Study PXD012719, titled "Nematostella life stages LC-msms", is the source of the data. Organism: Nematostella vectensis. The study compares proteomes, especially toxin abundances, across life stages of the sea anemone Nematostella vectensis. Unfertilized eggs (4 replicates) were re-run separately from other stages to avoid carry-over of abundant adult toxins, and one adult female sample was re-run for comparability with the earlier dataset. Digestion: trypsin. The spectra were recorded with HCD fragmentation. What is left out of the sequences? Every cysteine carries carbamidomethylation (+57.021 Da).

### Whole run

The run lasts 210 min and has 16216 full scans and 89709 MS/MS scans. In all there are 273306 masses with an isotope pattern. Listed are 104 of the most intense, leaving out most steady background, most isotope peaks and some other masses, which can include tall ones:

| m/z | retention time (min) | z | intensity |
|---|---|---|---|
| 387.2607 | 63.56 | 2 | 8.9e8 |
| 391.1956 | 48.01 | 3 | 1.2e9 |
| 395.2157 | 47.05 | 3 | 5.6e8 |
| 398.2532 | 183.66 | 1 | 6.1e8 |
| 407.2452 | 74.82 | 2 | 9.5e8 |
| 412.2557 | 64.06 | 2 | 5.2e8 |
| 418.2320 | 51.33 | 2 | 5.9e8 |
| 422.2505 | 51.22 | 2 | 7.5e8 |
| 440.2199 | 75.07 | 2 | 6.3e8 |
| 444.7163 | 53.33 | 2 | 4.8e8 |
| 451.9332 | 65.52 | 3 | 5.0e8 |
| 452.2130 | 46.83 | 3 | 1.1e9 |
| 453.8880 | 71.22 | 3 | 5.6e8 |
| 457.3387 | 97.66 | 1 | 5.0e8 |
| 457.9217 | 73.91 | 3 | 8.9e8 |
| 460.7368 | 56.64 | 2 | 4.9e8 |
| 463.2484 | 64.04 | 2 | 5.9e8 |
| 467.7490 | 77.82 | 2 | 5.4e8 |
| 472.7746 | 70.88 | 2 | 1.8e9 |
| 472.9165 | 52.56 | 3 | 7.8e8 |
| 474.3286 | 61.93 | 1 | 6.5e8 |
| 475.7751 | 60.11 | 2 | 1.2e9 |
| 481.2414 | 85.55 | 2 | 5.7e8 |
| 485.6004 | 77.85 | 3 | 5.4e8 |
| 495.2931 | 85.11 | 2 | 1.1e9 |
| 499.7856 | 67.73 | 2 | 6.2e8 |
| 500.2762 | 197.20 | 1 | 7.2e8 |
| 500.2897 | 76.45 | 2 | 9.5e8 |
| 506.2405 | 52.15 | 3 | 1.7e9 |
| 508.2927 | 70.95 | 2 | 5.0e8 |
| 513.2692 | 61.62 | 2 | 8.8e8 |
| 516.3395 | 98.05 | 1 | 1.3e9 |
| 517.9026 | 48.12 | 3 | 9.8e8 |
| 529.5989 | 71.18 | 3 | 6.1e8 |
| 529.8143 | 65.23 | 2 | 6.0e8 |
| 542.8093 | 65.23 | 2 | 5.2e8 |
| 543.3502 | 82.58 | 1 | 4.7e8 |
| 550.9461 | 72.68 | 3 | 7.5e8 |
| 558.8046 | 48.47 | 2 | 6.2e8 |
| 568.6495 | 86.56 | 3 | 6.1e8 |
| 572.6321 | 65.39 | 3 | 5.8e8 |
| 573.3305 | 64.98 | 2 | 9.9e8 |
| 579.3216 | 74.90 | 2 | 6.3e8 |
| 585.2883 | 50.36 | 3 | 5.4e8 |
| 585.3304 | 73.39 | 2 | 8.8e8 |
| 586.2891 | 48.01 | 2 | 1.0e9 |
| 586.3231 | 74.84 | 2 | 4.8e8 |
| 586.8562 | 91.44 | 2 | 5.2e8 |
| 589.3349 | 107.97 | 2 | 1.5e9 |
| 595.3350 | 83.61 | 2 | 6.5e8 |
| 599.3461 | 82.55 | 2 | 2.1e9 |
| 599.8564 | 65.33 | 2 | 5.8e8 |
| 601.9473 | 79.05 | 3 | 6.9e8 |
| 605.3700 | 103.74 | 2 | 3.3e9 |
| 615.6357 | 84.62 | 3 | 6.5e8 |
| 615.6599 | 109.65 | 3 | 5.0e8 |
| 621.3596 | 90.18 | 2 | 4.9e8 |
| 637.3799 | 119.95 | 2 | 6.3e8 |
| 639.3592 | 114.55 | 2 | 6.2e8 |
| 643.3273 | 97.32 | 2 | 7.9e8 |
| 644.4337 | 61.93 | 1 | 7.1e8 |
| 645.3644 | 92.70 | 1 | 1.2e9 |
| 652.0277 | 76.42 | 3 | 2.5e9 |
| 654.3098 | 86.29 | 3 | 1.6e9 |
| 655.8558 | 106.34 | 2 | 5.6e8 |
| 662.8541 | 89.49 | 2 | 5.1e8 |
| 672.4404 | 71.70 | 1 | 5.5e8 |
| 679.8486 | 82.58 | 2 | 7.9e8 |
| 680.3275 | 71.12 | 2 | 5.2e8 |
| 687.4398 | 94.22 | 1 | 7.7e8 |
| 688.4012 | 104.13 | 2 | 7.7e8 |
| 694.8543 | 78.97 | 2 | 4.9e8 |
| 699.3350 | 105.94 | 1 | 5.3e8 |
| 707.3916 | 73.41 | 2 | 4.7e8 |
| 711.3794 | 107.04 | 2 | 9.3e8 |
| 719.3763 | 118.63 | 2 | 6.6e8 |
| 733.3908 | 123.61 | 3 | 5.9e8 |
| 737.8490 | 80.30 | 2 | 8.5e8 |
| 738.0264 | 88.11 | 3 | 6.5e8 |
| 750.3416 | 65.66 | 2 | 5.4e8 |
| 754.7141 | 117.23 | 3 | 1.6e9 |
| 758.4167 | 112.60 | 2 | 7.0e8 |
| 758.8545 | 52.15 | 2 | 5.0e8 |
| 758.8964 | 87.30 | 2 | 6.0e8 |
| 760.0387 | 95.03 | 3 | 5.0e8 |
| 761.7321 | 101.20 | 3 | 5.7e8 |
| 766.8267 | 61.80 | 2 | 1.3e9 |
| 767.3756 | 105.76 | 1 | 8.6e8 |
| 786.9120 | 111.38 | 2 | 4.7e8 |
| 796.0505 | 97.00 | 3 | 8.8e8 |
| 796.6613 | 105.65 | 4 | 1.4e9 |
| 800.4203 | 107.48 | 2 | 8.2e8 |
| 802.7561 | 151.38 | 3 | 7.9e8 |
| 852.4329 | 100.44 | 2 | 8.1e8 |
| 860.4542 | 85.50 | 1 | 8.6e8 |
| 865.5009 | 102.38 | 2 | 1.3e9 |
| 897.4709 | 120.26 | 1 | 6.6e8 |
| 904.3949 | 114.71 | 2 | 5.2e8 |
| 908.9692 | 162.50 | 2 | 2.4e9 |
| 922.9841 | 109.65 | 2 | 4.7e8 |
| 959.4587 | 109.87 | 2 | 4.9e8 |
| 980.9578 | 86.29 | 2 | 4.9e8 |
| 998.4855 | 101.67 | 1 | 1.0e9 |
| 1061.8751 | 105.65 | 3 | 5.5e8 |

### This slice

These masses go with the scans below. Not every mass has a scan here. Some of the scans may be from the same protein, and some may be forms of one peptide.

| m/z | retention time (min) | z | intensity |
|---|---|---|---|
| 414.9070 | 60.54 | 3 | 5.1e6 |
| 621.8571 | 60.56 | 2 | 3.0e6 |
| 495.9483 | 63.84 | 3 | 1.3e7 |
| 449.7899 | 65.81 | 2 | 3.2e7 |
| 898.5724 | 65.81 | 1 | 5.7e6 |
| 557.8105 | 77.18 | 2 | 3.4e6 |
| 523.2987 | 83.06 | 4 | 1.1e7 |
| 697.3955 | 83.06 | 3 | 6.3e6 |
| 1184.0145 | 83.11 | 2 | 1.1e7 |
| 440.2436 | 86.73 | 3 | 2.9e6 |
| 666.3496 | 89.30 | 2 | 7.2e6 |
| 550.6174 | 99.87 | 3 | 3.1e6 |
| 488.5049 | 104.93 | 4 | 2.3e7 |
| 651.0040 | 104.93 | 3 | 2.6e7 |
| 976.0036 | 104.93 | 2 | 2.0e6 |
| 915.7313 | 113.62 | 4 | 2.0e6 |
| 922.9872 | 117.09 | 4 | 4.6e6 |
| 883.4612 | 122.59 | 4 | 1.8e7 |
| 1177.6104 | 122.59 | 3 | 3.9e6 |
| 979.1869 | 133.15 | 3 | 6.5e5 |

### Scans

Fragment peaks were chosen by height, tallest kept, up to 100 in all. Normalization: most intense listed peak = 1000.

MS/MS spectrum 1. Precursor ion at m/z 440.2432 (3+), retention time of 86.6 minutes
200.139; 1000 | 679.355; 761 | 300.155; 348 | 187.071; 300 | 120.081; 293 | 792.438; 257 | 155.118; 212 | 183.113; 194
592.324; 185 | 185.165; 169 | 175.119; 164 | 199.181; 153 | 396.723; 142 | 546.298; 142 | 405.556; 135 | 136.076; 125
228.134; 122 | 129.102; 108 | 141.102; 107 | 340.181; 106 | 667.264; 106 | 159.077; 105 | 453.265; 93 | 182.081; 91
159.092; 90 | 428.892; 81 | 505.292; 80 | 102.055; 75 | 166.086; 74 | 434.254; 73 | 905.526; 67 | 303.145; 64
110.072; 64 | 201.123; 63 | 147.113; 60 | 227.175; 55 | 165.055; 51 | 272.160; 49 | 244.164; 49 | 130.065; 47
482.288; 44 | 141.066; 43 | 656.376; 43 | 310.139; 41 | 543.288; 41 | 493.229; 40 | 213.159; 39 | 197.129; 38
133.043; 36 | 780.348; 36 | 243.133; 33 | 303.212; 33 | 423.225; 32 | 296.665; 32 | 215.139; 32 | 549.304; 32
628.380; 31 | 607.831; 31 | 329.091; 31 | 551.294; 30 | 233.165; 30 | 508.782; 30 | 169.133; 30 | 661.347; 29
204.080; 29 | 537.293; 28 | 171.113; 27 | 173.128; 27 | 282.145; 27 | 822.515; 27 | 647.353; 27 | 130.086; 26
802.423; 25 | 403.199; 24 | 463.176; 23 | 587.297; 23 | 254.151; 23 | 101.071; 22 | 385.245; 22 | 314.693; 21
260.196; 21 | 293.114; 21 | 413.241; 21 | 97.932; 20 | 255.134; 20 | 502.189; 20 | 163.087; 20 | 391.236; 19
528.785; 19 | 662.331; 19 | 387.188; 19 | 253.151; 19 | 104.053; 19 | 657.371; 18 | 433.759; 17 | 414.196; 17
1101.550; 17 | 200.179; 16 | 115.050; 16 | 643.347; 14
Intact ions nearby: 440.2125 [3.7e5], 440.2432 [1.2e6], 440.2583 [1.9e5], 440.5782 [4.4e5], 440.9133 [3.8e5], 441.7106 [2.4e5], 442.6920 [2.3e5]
ID: NIGELISSAMKR (high, 99%)
From: Heat shock protein 60 (NEMVEDRAFT_v1g178049, A7RHS7)
Assignments: 102.055 = imm(E); 104.053 = imm(M); 141.066 = internal-SA-H2O; 159.077 = internal-SA; 171.113 = internal-IG; 173.128 = internal-IS-CO; 175.119 = y1; 183.113 = internal-IS-H2O; 187.071 = internal-GE; 199.181 = internal-LI-CO; 200.139 = a2; 201.123 = internal-IS; 215.139 = internal-EL-CO; 227.175 = internal-LI; 228.134 = b2; 243.133 = internal-EL; 253.151 = y4 2+; 282.145 = internal-IGE-H2O; 296.665 = y5 2+; 300.155 = internal-IGE; 303.212 = y2; 340.181 = y6 2+; 396.723 = y7 2+; 413.241 = internal-IGEL; 414.196 = b4; 434.254 = y3; 453.265 = y8 2+; 505.292 = y4; 508.782 = y9-H2O 2+; 537.293 = y10-H2O 2+; 546.298 = y10 2+; 592.324 = y5; 661.347 = y6-H2O; 662.331 = y6-NH3; 679.355 = y6; 792.438 = y7; 905.526 = y8

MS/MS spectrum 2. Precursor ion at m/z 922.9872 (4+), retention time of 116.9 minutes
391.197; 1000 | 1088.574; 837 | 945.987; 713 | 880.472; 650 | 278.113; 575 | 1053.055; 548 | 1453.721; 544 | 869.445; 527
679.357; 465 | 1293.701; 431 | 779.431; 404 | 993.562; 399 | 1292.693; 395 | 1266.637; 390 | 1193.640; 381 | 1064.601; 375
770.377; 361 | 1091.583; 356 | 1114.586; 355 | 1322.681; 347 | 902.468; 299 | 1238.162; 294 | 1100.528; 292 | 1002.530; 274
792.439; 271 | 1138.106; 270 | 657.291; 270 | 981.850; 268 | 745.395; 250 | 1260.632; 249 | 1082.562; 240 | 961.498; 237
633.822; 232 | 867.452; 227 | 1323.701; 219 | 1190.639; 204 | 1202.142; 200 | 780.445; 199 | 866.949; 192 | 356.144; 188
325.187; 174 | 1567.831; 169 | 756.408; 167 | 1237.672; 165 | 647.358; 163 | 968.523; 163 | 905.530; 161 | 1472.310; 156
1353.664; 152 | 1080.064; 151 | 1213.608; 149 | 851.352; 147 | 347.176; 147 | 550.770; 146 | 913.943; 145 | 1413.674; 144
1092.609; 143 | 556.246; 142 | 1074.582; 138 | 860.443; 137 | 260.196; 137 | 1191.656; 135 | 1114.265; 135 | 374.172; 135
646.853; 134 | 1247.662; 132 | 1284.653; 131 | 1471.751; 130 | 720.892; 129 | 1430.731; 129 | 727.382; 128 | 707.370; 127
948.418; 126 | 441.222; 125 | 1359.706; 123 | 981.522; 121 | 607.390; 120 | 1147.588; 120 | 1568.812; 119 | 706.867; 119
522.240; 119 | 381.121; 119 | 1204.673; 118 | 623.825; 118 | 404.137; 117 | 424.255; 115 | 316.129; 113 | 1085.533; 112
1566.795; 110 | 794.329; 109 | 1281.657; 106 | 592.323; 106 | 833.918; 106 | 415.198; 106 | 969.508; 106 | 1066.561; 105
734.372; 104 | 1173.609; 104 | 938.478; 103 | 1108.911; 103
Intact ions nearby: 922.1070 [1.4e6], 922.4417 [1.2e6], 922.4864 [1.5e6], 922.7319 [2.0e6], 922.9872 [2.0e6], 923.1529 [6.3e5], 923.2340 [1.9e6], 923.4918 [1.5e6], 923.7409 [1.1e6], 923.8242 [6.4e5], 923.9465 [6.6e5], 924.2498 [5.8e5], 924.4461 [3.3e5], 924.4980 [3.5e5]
ID: MSKPVTTPEEIAQVATISANGDKNIGELISSAMKR via the M+2 peak (high, 99%)
From: Heat shock protein 60 (NEMVEDRAFT_v1g178049, A7RHS7)
Assignments: 347.176 = b3; 356.144 = internal-PEE; 550.770 = b10 2+; 592.323 = y5; 633.822 = b12-H2O 2+; 679.357 = y6; 706.867 = b13 2+; 707.370 = b13 2+ isotope; 727.382 = b7-H2O; 745.395 = b7; 792.439 = y7; 833.918 = b16-NH3 2+; 866.949 = y16 2+; 867.452 = y16 2+ isotope; 902.468 = y17 2+; 905.530 = y8; 945.987 = y18 2+; 969.508 = b19-NH3 2+; 981.522 = y28 3+; 981.850 = y28 3+ isotope; 1002.530 = y19 2+; 1053.055 = y20 2+; 1080.064 = y21-NH3 2+; 1088.574 = y21 2+; 1091.583 = y10; 1100.528 = b10; 1114.265 = y32 3+; 1138.106 = y22 2+; 1193.640 = y23-NH3 2+; 1202.142 = y23 2+; 1204.673 = y11; 1213.608 = b11; 1237.672 = y24 2+; 1266.637 = b12-H2O; 1284.653 = b12; 1471.751 = y28 2+

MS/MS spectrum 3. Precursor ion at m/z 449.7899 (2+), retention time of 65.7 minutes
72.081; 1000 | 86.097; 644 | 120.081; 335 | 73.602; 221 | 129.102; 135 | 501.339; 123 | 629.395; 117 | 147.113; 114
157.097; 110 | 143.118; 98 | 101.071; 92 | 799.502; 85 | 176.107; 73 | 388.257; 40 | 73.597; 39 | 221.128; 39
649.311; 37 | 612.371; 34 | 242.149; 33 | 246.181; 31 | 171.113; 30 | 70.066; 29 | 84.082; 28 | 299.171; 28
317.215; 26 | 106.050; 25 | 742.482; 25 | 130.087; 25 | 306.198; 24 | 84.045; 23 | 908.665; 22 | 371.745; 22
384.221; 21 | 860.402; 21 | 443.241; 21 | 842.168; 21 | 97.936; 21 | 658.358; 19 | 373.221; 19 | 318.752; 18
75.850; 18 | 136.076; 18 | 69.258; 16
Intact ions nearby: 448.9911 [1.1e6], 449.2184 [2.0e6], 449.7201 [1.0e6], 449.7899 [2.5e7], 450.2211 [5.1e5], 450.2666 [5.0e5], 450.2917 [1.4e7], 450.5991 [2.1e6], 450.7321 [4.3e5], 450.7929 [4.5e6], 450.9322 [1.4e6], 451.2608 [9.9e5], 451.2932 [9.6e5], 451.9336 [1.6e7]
ID: VGLQIAAVK (high, 99%)
From: Heat shock protein 60 (NEMVEDRAFT_v1g178049, A7RHS7)
Assignments: 72.081 = imm(V); 84.045 = imm(Q-NH3); 84.082 = imm(K-NH3); 86.097 = imm(L/I); 101.071 = imm(Q); 129.102 = a2; 130.087 = y1-NH3; 143.118 = internal-GL-CO; 147.113 = y1; 157.097 = b2; 171.113 = internal-GL; 242.149 = internal-LQ; 246.181 = y2; 299.171 = internal-GLQ; 317.215 = y3; 371.745 = y7 2+; 384.221 = internal-QIAA; 388.257 = y4; 501.339 = y5; 612.371 = y6-NH3; 629.395 = y6; 742.482 = y7; 799.502 = y8

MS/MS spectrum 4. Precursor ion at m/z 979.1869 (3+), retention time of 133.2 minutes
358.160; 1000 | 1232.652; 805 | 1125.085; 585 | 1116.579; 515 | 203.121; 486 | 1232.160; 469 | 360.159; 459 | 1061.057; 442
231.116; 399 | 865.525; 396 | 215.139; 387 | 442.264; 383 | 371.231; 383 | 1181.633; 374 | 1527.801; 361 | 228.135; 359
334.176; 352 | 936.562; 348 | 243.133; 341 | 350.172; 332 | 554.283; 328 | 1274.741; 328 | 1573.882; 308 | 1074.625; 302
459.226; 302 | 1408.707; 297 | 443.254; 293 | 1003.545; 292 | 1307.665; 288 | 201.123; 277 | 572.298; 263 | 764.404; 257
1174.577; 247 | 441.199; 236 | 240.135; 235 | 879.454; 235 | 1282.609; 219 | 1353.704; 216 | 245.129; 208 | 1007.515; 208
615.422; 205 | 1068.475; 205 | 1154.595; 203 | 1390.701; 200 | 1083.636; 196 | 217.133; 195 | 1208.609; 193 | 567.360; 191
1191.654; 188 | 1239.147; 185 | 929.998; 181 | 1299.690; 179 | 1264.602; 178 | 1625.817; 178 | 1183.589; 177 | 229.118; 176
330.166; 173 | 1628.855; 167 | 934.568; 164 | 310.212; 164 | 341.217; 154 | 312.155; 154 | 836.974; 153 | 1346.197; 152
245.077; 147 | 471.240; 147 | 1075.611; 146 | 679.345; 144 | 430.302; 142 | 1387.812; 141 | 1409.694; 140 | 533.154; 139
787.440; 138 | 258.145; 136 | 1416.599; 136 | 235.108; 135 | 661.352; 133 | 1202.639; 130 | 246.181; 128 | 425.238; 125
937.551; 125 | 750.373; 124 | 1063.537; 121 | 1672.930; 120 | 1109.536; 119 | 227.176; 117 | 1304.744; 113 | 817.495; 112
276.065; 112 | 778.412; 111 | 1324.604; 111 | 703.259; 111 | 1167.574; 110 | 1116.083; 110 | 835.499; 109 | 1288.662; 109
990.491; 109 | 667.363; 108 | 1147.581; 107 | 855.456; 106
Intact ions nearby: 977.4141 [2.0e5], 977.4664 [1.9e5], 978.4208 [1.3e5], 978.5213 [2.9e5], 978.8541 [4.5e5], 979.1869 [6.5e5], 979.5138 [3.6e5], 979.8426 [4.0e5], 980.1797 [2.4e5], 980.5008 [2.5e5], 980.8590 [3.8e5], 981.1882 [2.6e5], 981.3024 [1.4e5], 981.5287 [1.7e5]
ID: LEDITIQDFGEVGEISITKDDTILLR via the M+2 peak (high, 99%)
From: Heat shock protein 60 (NEMVEDRAFT_v1g178049, A7RHS7)
Assignments: 215.139 = a2; 243.133 = b2; 330.166 = a3; 358.160 = b3; 471.240 = b4; 554.283 = b5-H2O; 572.298 = b5; 615.422 = y5; 667.363 = b6-H2O; 787.440 = y14 2+; 836.974 = y15 2+; 929.998 = y17 2+; 1003.545 = y18 2+; 1061.057 = y19 2+; 1074.625 = y9; 1116.083 = y20-H2O 2+; 1116.579 = y20-NH3 2+; 1125.085 = y20 2+; 1181.633 = y21 2+; 1232.160 = y22 2+; 1232.652 = y22 2+ isotope; 1274.741 = y11; 1346.197 = y24 2+; 1387.812 = y12; 1573.882 = y14; 1672.930 = y15

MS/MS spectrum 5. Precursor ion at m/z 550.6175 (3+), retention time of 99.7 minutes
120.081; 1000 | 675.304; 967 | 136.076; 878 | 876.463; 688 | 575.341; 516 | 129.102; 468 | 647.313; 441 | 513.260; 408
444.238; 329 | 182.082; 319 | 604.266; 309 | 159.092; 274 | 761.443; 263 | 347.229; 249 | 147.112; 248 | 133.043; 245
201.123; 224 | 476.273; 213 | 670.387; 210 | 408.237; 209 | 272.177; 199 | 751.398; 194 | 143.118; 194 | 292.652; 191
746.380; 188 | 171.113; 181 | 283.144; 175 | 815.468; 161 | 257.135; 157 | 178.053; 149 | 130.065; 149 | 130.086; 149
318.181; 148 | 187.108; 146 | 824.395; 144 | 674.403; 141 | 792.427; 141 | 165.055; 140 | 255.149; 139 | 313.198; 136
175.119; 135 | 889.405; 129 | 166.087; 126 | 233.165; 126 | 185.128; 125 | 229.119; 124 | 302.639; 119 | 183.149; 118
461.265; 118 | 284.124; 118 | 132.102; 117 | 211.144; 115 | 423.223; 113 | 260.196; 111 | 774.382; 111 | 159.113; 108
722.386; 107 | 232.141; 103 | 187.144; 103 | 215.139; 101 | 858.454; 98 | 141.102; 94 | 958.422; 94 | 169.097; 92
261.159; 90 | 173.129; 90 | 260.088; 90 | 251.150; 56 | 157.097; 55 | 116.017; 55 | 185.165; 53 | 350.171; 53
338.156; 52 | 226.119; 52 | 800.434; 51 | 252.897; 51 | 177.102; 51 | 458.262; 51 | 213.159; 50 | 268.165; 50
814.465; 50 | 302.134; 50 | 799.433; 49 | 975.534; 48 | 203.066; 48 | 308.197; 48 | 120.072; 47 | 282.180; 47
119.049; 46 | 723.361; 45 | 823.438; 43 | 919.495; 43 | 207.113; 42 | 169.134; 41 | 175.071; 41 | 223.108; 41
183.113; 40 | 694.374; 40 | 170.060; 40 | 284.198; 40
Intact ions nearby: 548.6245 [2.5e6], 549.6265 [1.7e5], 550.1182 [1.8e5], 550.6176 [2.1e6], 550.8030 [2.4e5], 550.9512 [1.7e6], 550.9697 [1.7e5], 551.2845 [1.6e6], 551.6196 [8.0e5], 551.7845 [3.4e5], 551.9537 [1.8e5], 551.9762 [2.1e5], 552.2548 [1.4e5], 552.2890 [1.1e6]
ID: RGVMCAVDSVVESLK (high, 99%)
From: Heat shock protein 60 (NEMVEDRAFT_v1g178049, A7RHS7)
Assignments: 129.102 = y1-H2O; 130.086 = y1-NH3; 133.043 = imm(C(cam)); 147.112 = y1; 260.196 = y2; 284.124 = internal-VDS-H2O; 302.134 = internal-VDS; 302.639 = b5 2+; 313.198 = b3; 338.156 = b6 2+; 347.229 = y3; 444.238 = b4; 458.262 = y4-H2O; 476.273 = y4; 575.341 = y5; 604.266 = b5; 647.313 = a6; 674.403 = y6; 675.304 = b6; 746.380 = a7; 761.443 = y7; 774.382 = b7; 858.454 = y8-H2O; 876.463 = y8; 889.405 = b8; 958.422 = b9-H2O; 975.534 = y9

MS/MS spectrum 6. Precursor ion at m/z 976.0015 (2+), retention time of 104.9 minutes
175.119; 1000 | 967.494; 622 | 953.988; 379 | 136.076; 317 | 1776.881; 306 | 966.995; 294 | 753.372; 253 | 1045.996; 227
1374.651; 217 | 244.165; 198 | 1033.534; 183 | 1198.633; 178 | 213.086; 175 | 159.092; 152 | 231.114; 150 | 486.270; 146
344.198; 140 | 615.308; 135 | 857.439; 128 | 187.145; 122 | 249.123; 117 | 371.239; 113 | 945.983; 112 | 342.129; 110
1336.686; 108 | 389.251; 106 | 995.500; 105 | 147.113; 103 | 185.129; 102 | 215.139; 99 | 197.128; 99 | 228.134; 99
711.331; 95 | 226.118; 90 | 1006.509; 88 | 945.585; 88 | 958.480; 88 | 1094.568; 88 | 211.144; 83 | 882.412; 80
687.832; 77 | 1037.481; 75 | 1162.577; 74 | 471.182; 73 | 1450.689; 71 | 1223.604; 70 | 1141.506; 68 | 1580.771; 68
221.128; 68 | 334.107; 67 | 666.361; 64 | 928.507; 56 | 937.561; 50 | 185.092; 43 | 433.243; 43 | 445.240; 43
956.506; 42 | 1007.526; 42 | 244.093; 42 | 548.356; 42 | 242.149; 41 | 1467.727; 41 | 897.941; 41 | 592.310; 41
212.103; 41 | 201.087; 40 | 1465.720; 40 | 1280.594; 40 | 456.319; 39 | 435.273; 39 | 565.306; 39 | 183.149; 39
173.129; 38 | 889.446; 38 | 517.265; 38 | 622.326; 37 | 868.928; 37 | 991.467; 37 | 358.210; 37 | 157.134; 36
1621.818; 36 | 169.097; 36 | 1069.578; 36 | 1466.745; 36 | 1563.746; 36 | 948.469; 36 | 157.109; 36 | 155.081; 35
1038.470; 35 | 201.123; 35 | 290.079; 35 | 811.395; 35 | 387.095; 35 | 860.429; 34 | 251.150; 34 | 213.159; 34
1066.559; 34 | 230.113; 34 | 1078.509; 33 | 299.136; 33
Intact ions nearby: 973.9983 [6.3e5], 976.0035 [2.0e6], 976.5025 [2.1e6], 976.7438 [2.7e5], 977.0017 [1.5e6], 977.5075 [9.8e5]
ID: TLRDELEVIEGMKFDR (high, 99%)
From: Heat shock protein 60 (NEMVEDRAFT_v1g178049, A7RHS7)
Assignments: 157.109 = y1-H2O; 175.119 = y1; 187.145 = a2; 197.128 = b2-H2O; 213.159 = internal-VI; 215.139 = b2; 371.239 = b3; 486.270 = b4; 565.306 = y4; 615.308 = b5; 753.372 = y6; 857.439 = b7; 860.429 = y14-NH3 2+; 868.928 = y14 2+; 882.412 = y7; 928.507 = a8; 956.506 = b8; 966.995 = p-H2O 2+; 967.494 = p-NH3 2+; 995.500 = y8; 1069.578 = b9; 1094.568 = y9; 1198.633 = b10; 1223.604 = y10; 1336.686 = y11; 1465.720 = y12; 1563.746 = y13-NH3; 1580.771 = y13; 1776.881 = b15

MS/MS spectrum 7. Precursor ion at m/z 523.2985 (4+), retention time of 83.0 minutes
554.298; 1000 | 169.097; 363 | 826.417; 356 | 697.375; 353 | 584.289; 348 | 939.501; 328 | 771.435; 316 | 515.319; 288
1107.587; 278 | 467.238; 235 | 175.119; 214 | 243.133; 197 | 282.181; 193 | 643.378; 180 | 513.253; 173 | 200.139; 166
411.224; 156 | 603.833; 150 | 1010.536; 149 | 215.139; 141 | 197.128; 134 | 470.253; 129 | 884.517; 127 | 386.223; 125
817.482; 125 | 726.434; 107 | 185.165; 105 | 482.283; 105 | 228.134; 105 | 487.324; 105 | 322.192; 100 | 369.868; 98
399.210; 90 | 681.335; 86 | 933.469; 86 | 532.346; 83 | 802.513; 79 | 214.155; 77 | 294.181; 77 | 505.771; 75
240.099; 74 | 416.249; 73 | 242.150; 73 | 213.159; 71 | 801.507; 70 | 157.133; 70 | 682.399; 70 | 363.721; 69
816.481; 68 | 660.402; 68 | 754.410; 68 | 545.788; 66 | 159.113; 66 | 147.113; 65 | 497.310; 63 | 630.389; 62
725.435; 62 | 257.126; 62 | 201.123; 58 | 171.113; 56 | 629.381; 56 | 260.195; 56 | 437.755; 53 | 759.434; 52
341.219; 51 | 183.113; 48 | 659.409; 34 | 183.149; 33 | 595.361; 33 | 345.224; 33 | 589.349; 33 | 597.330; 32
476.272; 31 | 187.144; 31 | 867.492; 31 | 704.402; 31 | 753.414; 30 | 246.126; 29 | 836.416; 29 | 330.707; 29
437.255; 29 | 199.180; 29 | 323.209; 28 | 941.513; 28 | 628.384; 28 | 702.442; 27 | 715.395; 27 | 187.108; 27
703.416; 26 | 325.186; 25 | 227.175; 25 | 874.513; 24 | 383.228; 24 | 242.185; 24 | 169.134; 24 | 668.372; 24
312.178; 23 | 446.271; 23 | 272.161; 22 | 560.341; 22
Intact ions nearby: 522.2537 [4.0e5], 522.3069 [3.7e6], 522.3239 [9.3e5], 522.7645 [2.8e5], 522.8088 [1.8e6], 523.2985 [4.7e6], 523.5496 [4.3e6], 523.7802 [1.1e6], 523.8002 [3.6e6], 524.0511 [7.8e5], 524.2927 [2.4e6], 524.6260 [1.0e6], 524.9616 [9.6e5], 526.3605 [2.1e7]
ID: KISSVQQIVPALELANSHR (high, 99%)
From: Heat shock protein 60 (NEMVEDRAFT_v1g178049, A7RHS7)
Assignments: 159.113 = internal-SV-CO; 169.097 = internal-PA; 169.134 = internal-VP-CO; 175.119 = y1; 183.113 = internal-IS-H2O; 185.165 = internal-IV-CO; 187.108 = internal-SV; 197.128 = internal-VP; 200.139 = internal-VQ-CO; 201.123 = internal-IS; 213.159 = internal-IV; 214.155 = internal-QI-CO; 215.139 = internal-LE-CO; 228.134 = internal-VQ; 242.150 = internal-QI; 242.185 = b2; 243.133 = internal-LE; 257.126 = internal-QQ; 282.181 = internal-PAL; 312.178 = y2; 322.192 = b6 2+; 341.219 = internal-QIV; 369.868 = y10 3+; 386.223 = b7 2+; 399.210 = y3; 411.224 = internal-PALE; 416.249 = b4; 470.253 = y8 2+; 487.324 = a5; 497.310 = b5-H2O; 505.771 = y9 2+; 513.253 = y4; 515.319 = b5; 545.788 = y10-NH3 2+; 554.298 = y10 2+; 584.289 = y5; 603.833 = y11 2+; 643.378 = b6; 697.375 = y6; 715.395 = y13-H2O 2+; 754.410 = b7-NH3; 771.435 = b7; 826.417 = y7; 867.492 = b8-NH3; 884.517 = b8; 939.501 = y8; 1010.536 = y9; 1107.587 = y10

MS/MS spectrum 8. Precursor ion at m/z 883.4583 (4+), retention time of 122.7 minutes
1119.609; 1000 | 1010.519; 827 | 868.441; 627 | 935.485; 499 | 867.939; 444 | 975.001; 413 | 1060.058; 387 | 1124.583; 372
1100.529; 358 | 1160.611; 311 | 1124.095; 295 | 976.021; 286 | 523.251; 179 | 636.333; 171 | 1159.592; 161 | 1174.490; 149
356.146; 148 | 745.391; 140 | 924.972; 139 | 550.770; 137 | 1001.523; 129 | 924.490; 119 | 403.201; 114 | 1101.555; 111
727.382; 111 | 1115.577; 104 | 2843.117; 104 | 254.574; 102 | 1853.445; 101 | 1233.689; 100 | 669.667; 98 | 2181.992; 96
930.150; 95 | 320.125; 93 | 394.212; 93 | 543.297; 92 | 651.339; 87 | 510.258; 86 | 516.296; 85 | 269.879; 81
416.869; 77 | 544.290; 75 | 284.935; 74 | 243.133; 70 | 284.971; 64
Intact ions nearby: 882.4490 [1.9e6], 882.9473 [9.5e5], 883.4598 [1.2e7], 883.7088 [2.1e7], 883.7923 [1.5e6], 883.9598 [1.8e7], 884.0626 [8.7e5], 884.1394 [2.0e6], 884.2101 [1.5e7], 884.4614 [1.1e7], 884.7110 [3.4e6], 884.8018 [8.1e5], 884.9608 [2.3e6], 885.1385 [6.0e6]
ID: MSKPVTTPEEIAQVATISANGDKNIGELISSAMK (fairly high, 90%)
From: Heat shock protein 60 (NEMVEDRAFT_v1g178049, A7RHS7)
Assignments: 243.133 = internal-EI; 356.146 = internal-PEE; 523.251 = y5; 543.297 = b5; 550.770 = b10 2+; 636.333 = y6; 727.382 = b7-H2O; 745.391 = b7; 867.939 = y17 2+; 868.441 = y17 2+ isotope; 924.490 = y18 2+; 935.485 = y9; 975.001 = y19 2+; 1001.523 = y20-H2O 2+; 1010.519 = y20 2+; 1060.058 = y21 2+; 1100.529 = b10; 1115.577 = y22-NH3 2+; 1124.095 = y22 2+; 1159.592 = y23 2+

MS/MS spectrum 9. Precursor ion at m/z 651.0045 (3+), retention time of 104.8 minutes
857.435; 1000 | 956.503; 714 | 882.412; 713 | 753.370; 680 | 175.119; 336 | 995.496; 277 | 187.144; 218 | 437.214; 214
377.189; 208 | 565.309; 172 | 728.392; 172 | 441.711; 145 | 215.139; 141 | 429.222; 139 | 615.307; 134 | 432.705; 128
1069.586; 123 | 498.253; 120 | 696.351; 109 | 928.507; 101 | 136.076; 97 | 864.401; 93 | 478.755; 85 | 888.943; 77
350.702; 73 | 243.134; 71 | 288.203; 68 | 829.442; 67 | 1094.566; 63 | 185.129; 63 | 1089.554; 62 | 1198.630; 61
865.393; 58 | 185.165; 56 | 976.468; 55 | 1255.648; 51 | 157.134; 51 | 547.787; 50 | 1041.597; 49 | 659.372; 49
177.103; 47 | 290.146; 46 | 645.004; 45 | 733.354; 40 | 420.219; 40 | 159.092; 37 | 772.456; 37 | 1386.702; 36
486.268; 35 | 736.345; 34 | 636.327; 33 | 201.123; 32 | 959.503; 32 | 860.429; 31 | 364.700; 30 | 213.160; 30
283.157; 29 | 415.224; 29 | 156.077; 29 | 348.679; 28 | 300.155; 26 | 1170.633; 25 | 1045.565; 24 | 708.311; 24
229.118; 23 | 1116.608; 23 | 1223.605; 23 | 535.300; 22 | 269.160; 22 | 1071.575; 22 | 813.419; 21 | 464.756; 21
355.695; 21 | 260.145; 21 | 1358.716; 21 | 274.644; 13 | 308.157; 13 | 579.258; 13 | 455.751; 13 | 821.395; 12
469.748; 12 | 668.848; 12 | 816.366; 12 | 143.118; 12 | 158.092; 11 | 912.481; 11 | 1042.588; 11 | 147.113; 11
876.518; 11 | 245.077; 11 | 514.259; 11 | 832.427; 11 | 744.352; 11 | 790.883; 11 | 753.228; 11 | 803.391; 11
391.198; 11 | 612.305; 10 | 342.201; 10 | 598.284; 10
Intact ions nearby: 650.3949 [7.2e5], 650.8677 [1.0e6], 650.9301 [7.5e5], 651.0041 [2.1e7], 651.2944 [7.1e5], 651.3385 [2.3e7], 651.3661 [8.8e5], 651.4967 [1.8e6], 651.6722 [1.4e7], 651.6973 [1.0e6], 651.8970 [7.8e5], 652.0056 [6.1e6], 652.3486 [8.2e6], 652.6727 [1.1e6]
Same neutral mass as scan 6, at another charge and at about the same time. Recurring here: scan 6's b10, y1, y4, y6, y7, y8, y9 and y10.
ID: TLRDELEVIEGMKFDR (high, 99%)
From: Heat shock protein 60 (NEMVEDRAFT_v1g178049, A7RHS7)
Assignments: 158.092 = y1-NH3; 175.119 = y1; 185.165 = internal-VI-CO; 187.144 = a2; 201.123 = internal-EV-CO; 213.160 = internal-VI; 215.139 = b2; 229.118 = internal-EV; 243.134 = internal-EL; 245.077 = internal-DE; 274.644 = y4-NH3 2+; 283.157 = y4 2+; 290.146 = y2; 300.155 = internal-IEG; 308.157 = b5 2+; 342.201 = internal-LEV; 348.679 = y5 2+; 355.695 = b6-H2O 2+; 364.700 = b6 2+; 377.189 = y6 2+; 391.198 = internal-KFD; 420.219 = b7-H2O 2+; 429.222 = b7 2+; 432.705 = y7-H2O 2+; 437.214 = y3; 441.711 = y7 2+; 469.748 = b8-H2O 2+; 478.755 = b8 2+; 486.268 = b4; 498.253 = y8 2+; 514.259 = internal-LRDE; 535.300 = b9 2+; 547.787 = y9 2+; 565.309 = y4; 598.284 = b5-NH3; 612.305 = y10 2+; 615.307 = b5; 645.004 = p-H2O 3+; 668.848 = y11 2+; 696.351 = y5; 728.392 = b6; 736.345 = y6-NH3; 753.370 = y6; 790.883 = y13 2+; 829.442 = a7; 857.435 = b7; 860.429 = y14-NH3 2+; 864.401 = y7-H2O; 865.393 = y7-NH3; 882.412 = y7; 888.943 = b15 2+; 928.507 = a8; 956.503 = b8; 995.496 = y8; 1041.597 = a9; 1069.586 = b9; 1094.566 = y9; 1170.633 = a10; 1198.630 = b10; 1223.605 = y10; 1255.648 = b11; 1386.702 = b12

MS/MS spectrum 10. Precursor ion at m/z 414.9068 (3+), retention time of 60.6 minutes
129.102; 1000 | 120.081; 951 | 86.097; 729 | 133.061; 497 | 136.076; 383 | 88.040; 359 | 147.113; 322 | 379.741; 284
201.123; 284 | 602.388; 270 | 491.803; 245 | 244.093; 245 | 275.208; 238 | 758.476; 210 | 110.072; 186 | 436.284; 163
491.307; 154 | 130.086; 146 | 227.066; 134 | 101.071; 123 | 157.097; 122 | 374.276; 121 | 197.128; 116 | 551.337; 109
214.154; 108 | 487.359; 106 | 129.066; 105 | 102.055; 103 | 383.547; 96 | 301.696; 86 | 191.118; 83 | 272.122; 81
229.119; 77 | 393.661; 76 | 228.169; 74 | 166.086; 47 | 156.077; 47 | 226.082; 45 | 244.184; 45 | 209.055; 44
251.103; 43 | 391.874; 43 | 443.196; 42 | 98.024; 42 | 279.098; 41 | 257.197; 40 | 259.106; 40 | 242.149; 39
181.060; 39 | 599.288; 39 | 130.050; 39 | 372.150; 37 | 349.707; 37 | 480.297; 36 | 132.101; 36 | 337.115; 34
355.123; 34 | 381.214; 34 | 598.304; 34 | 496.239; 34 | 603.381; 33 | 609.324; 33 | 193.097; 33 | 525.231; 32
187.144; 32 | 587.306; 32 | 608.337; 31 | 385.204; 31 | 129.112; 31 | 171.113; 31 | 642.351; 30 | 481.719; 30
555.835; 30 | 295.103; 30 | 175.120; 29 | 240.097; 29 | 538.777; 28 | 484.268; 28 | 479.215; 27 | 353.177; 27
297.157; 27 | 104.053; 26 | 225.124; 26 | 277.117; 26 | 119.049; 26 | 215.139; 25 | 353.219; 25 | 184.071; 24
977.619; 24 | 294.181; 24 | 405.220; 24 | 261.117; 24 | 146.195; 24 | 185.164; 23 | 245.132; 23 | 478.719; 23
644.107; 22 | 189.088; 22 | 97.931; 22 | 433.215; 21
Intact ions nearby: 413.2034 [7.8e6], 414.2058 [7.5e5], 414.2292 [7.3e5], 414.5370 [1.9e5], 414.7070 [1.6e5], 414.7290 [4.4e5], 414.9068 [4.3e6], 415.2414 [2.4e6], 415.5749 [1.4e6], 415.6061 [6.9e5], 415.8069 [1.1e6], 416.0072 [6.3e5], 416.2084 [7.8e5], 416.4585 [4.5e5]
ID: DQQLGVDLVKK (high, 99%)
From: Heat shock protein 60 (NEMVEDRAFT_v1g178049, A7RHS7)
Assignments: 86.097 = imm(L/I); 88.040 = a1; 101.071 = imm(Q); 129.102 = y1-H2O; 130.086 = y1-NH3; 147.113 = y1; 226.082 = b2-H2O; 227.066 = b2-NH3; 244.093 = b2; 244.184 = y4 2+; 257.197 = y2-H2O; 272.122 = internal-GVD; 275.208 = y2; 301.696 = y5 2+; 355.123 = b3-NH3; 372.150 = b3; 374.276 = y3; 379.741 = y7 2+; 436.284 = y8 2+; 487.359 = y4; 491.307 = y9-H2O 2+; 491.803 = y9-NH3 2+; 525.231 = b5-NH3; 602.388 = y5; 758.476 = y7

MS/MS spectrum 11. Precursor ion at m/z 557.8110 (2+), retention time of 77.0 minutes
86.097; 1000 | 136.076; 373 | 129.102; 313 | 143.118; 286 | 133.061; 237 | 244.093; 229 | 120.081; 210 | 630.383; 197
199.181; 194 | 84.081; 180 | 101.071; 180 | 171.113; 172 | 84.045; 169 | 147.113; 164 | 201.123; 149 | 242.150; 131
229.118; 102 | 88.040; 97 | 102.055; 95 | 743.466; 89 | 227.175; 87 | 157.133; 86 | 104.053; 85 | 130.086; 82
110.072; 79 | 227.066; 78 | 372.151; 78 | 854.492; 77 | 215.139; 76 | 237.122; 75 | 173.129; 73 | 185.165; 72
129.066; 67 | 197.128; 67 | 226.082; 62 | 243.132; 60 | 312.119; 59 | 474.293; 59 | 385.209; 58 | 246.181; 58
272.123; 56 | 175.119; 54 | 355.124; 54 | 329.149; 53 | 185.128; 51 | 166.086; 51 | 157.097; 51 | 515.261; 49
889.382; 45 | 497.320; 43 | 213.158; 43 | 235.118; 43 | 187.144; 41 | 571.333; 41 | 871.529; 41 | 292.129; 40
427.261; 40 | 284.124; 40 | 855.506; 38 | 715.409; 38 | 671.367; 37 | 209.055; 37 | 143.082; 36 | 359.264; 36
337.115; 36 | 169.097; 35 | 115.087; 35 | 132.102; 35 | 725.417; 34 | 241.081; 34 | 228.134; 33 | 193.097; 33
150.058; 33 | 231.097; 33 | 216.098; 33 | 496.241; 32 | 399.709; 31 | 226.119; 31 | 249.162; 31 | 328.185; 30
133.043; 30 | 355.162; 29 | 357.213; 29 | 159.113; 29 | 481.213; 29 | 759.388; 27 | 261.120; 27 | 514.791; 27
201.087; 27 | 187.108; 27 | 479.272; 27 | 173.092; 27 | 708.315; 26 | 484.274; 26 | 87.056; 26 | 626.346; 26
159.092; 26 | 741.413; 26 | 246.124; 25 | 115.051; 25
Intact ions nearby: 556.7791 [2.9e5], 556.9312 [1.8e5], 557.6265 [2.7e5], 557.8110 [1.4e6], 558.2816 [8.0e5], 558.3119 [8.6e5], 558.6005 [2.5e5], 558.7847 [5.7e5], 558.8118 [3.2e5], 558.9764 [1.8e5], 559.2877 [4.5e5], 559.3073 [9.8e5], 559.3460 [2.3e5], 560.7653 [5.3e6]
Against scan 10, this peptide measures about 128.09 Da lighter. Shared peaks include scan 10's b2, b3 and y1. Shifted by that mass: that scan's y3 to 246.181 (y2 here), y4 to 359.264 (y3 here), y5 to 474.293 (y4 here), y7 to 630.383 (y6 here).
ID: DQQLGVDLVK (high, 99%)
From: Heat shock protein 60 (NEMVEDRAFT_v1g178049, A7RHS7)
Assignments: 84.045 = imm(Q-NH3); 84.081 = imm(K-NH3); 86.097 = imm(L/I); 88.040 = a1; 101.071 = imm(Q); 129.102 = y1-H2O; 130.086 = y1-NH3; 147.113 = y1; 216.098 = a2; 226.082 = b2-H2O; 227.066 = b2-NH3; 244.093 = b2; 246.181 = y2; 272.123 = internal-GVD; 328.185 = internal-VDL; 355.124 = b3-NH3; 359.264 = y3; 372.151 = b3; 385.209 = internal-LGVD; 427.261 = y8-H2O 2+; 474.293 = y4; 630.383 = y6; 743.466 = y7; 854.492 = y8-NH3; 871.529 = y8

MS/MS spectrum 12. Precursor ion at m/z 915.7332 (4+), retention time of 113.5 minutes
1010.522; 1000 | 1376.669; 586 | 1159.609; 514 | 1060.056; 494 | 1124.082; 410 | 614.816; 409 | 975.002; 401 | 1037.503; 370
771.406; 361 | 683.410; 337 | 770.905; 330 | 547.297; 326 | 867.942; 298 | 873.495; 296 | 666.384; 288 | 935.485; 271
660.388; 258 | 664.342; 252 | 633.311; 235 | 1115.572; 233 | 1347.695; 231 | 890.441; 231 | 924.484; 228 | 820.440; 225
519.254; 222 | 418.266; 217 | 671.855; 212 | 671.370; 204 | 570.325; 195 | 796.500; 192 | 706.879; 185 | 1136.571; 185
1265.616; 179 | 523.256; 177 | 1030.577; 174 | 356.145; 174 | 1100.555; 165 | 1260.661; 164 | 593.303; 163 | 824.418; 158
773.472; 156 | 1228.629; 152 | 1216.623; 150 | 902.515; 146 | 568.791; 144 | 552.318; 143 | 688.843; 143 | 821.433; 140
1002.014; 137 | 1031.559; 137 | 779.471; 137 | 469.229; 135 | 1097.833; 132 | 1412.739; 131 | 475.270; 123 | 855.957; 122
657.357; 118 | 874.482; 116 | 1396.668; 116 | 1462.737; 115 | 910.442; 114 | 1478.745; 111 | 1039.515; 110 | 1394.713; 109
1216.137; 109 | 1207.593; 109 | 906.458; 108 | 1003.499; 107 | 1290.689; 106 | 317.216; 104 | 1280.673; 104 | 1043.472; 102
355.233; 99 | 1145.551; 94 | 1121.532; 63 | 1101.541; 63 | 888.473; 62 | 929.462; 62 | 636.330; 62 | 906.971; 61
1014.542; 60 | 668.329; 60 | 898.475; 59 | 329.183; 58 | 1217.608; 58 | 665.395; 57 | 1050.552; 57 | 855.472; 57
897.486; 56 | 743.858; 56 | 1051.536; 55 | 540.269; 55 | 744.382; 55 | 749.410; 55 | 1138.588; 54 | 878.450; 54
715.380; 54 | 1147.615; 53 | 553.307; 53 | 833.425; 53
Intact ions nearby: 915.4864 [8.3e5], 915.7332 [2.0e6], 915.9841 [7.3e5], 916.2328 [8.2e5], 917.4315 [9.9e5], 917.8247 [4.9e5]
ID: KMSKPVTTPEEIAQVATISANGDKNIGELISSAMK via the M+1 peak (high, 99%)
From: Heat shock protein 60 (NEMVEDRAFT_v1g178049, A7RHS7)
Assignments: 356.145 = internal-PEE; 469.229 = internal-PEEI; 475.270 = b4; 523.256 = y5; 540.269 = internal-PEEIA; 547.297 = b15 3+; 614.816 = b11 2+; 636.330 = y6; 668.329 = internal-PEEIAQ; 671.370 = b12 2+; 706.879 = b13 2+; 749.410 = y7; 770.905 = b14 2+; 771.406 = b14 2+ isotope; 820.440 = b15 2+; 824.418 = y16 2+; 855.472 = b8-H2O; 855.957 = b16 2+; 867.942 = y17 2+; 873.495 = b8; 878.450 = y8; 897.486 = b17-H2O 2+; 924.484 = y18 2+; 929.462 = y27 3+; 935.485 = y9; 975.002 = y19 2+; 1002.014 = y20-NH3 2+; 1010.522 = y20 2+; 1030.577 = y10-H2O; 1031.559 = y10-NH3; 1051.536 = y21-NH3 2+; 1060.056 = y21 2+; 1115.572 = y22-NH3 2+; 1124.082 = y22 2+; 1159.609 = y23 2+; 1216.137 = y24 2+; 1228.629 = b11; 1280.673 = y25 2+; 1290.689 = y12; 1394.713 = b13-H2O; 1412.739 = b13; 1462.737 = y14

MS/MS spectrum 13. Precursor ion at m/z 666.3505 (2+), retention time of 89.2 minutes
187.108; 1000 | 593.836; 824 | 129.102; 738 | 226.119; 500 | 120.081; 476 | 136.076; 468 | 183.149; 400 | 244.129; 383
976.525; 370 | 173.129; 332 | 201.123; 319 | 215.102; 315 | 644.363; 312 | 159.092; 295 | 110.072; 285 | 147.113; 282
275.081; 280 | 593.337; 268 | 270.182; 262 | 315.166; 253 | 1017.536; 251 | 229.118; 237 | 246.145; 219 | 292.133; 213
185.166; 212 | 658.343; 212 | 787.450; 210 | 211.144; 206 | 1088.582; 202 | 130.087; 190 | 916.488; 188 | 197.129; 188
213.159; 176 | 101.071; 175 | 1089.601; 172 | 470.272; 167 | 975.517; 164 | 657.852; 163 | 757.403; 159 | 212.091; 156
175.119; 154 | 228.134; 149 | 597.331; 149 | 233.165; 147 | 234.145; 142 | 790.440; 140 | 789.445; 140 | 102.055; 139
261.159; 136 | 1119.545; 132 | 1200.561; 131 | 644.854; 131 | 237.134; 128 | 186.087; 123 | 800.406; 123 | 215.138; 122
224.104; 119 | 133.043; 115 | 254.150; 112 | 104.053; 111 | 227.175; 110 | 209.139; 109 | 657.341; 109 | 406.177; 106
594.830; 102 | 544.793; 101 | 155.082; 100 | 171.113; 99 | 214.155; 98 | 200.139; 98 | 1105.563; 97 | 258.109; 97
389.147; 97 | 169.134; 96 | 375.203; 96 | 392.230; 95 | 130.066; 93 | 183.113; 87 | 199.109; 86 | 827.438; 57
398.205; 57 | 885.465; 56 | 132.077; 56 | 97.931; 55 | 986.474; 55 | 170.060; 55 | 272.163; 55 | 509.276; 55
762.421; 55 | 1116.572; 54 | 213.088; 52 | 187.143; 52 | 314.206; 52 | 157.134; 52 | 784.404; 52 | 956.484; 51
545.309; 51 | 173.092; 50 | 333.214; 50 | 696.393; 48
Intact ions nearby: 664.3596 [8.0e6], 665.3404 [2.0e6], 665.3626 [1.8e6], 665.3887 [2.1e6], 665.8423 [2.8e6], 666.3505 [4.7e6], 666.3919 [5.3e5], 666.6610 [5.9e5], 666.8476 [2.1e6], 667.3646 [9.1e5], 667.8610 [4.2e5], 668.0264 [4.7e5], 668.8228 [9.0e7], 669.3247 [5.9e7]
ID: [+43.0058]-SIATEGFLHVSK (medium, 80%)
From: Heat shock protein 60 (NEMVEDRAFT_v1g178049, A7RHS7), if the peptide is right
Assignments: 102.055 = imm(E); 110.072 = imm(H); 120.081 = imm(F); 129.102 = y1-H2O; 130.087 = y1-NH3; 147.113 = y1; 226.119 = b2-H2O; 234.145 = y2; 244.129 = b2; 315.166 = b3; 333.214 = y3; 398.205 = b4-H2O; 470.272 = y4; 509.276 = y9 2+; 544.793 = y10 2+; 657.341 = p-H2O 2+; 787.450 = y7; 916.488 = y8; 1017.536 = y9; 1088.582 = y10

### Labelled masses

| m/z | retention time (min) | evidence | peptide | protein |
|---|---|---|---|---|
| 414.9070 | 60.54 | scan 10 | DQQLGVDLVKK | Heat shock protein 60 (A7RHS7) |
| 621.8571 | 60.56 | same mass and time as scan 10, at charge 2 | DQQLGVDLVKK | Heat shock protein 60 (A7RHS7) |
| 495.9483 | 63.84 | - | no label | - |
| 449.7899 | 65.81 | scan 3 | VGLQIAAVK | Heat shock protein 60 (A7RHS7) |
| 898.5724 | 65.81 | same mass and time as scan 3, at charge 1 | VGLQIAAVK | Heat shock protein 60 (A7RHS7) |
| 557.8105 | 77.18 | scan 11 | DQQLGVDLVK | Heat shock protein 60 (A7RHS7) |
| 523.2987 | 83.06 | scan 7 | KISSVQQIVPALELANSHR | Heat shock protein 60 (A7RHS7) |
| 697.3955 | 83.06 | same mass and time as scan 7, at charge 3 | KISSVQQIVPALELANSHR | Heat shock protein 60 (A7RHS7) |
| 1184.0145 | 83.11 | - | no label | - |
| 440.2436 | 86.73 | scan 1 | NIGELISSAMKR | Heat shock protein 60 (A7RHS7) |
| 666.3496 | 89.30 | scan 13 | [+43.0058]-SIATEGFLHVSK (uncertain) | Heat shock protein 60 (A7RHS7), if the peptide is right |
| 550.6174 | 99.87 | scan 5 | RGVMCAVDSVVESLK | Heat shock protein 60 (A7RHS7) |
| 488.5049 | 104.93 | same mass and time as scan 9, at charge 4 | TLRDELEVIEGMKFDR | Heat shock protein 60 (A7RHS7) |
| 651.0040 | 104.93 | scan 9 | TLRDELEVIEGMKFDR | Heat shock protein 60 (A7RHS7) |
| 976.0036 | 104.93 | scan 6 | TLRDELEVIEGMKFDR | Heat shock protein 60 (A7RHS7) |
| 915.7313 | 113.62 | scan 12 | KMSKPVTTPEEIAQVATISANGDKNIGELISSAMK via the M+1 peak | Heat shock protein 60 (A7RHS7) |
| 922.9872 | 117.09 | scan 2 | MSKPVTTPEEIAQVATISANGDKNIGELISSAMKR via the M+2 peak | Heat shock protein 60 (A7RHS7) |
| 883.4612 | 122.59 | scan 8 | MSKPVTTPEEIAQVATISANGDKNIGELISSAMK | Heat shock protein 60 (A7RHS7) |
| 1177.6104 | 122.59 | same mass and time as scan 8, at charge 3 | MSKPVTTPEEIAQVATISANGDKNIGELISSAMK | Heat shock protein 60 (A7RHS7) |
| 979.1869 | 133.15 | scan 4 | LEDITIQDFGEVGEISITKDDTILLR via the M+2 peak | Heat shock protein 60 (A7RHS7) |

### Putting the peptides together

- Scans 1, 2, 3, 4, 5, 6, 7, 8, 9, 10, 11 and 12: 11 peptides of Heat shock protein 60 (NEMVEDRAFT_v1g178049, A7RHS7). These scans cover residues 152-202, 216-231, 260-278, 303-311, 344-369 and 470-480 of its 587 residues. Scan 13 may belong here too.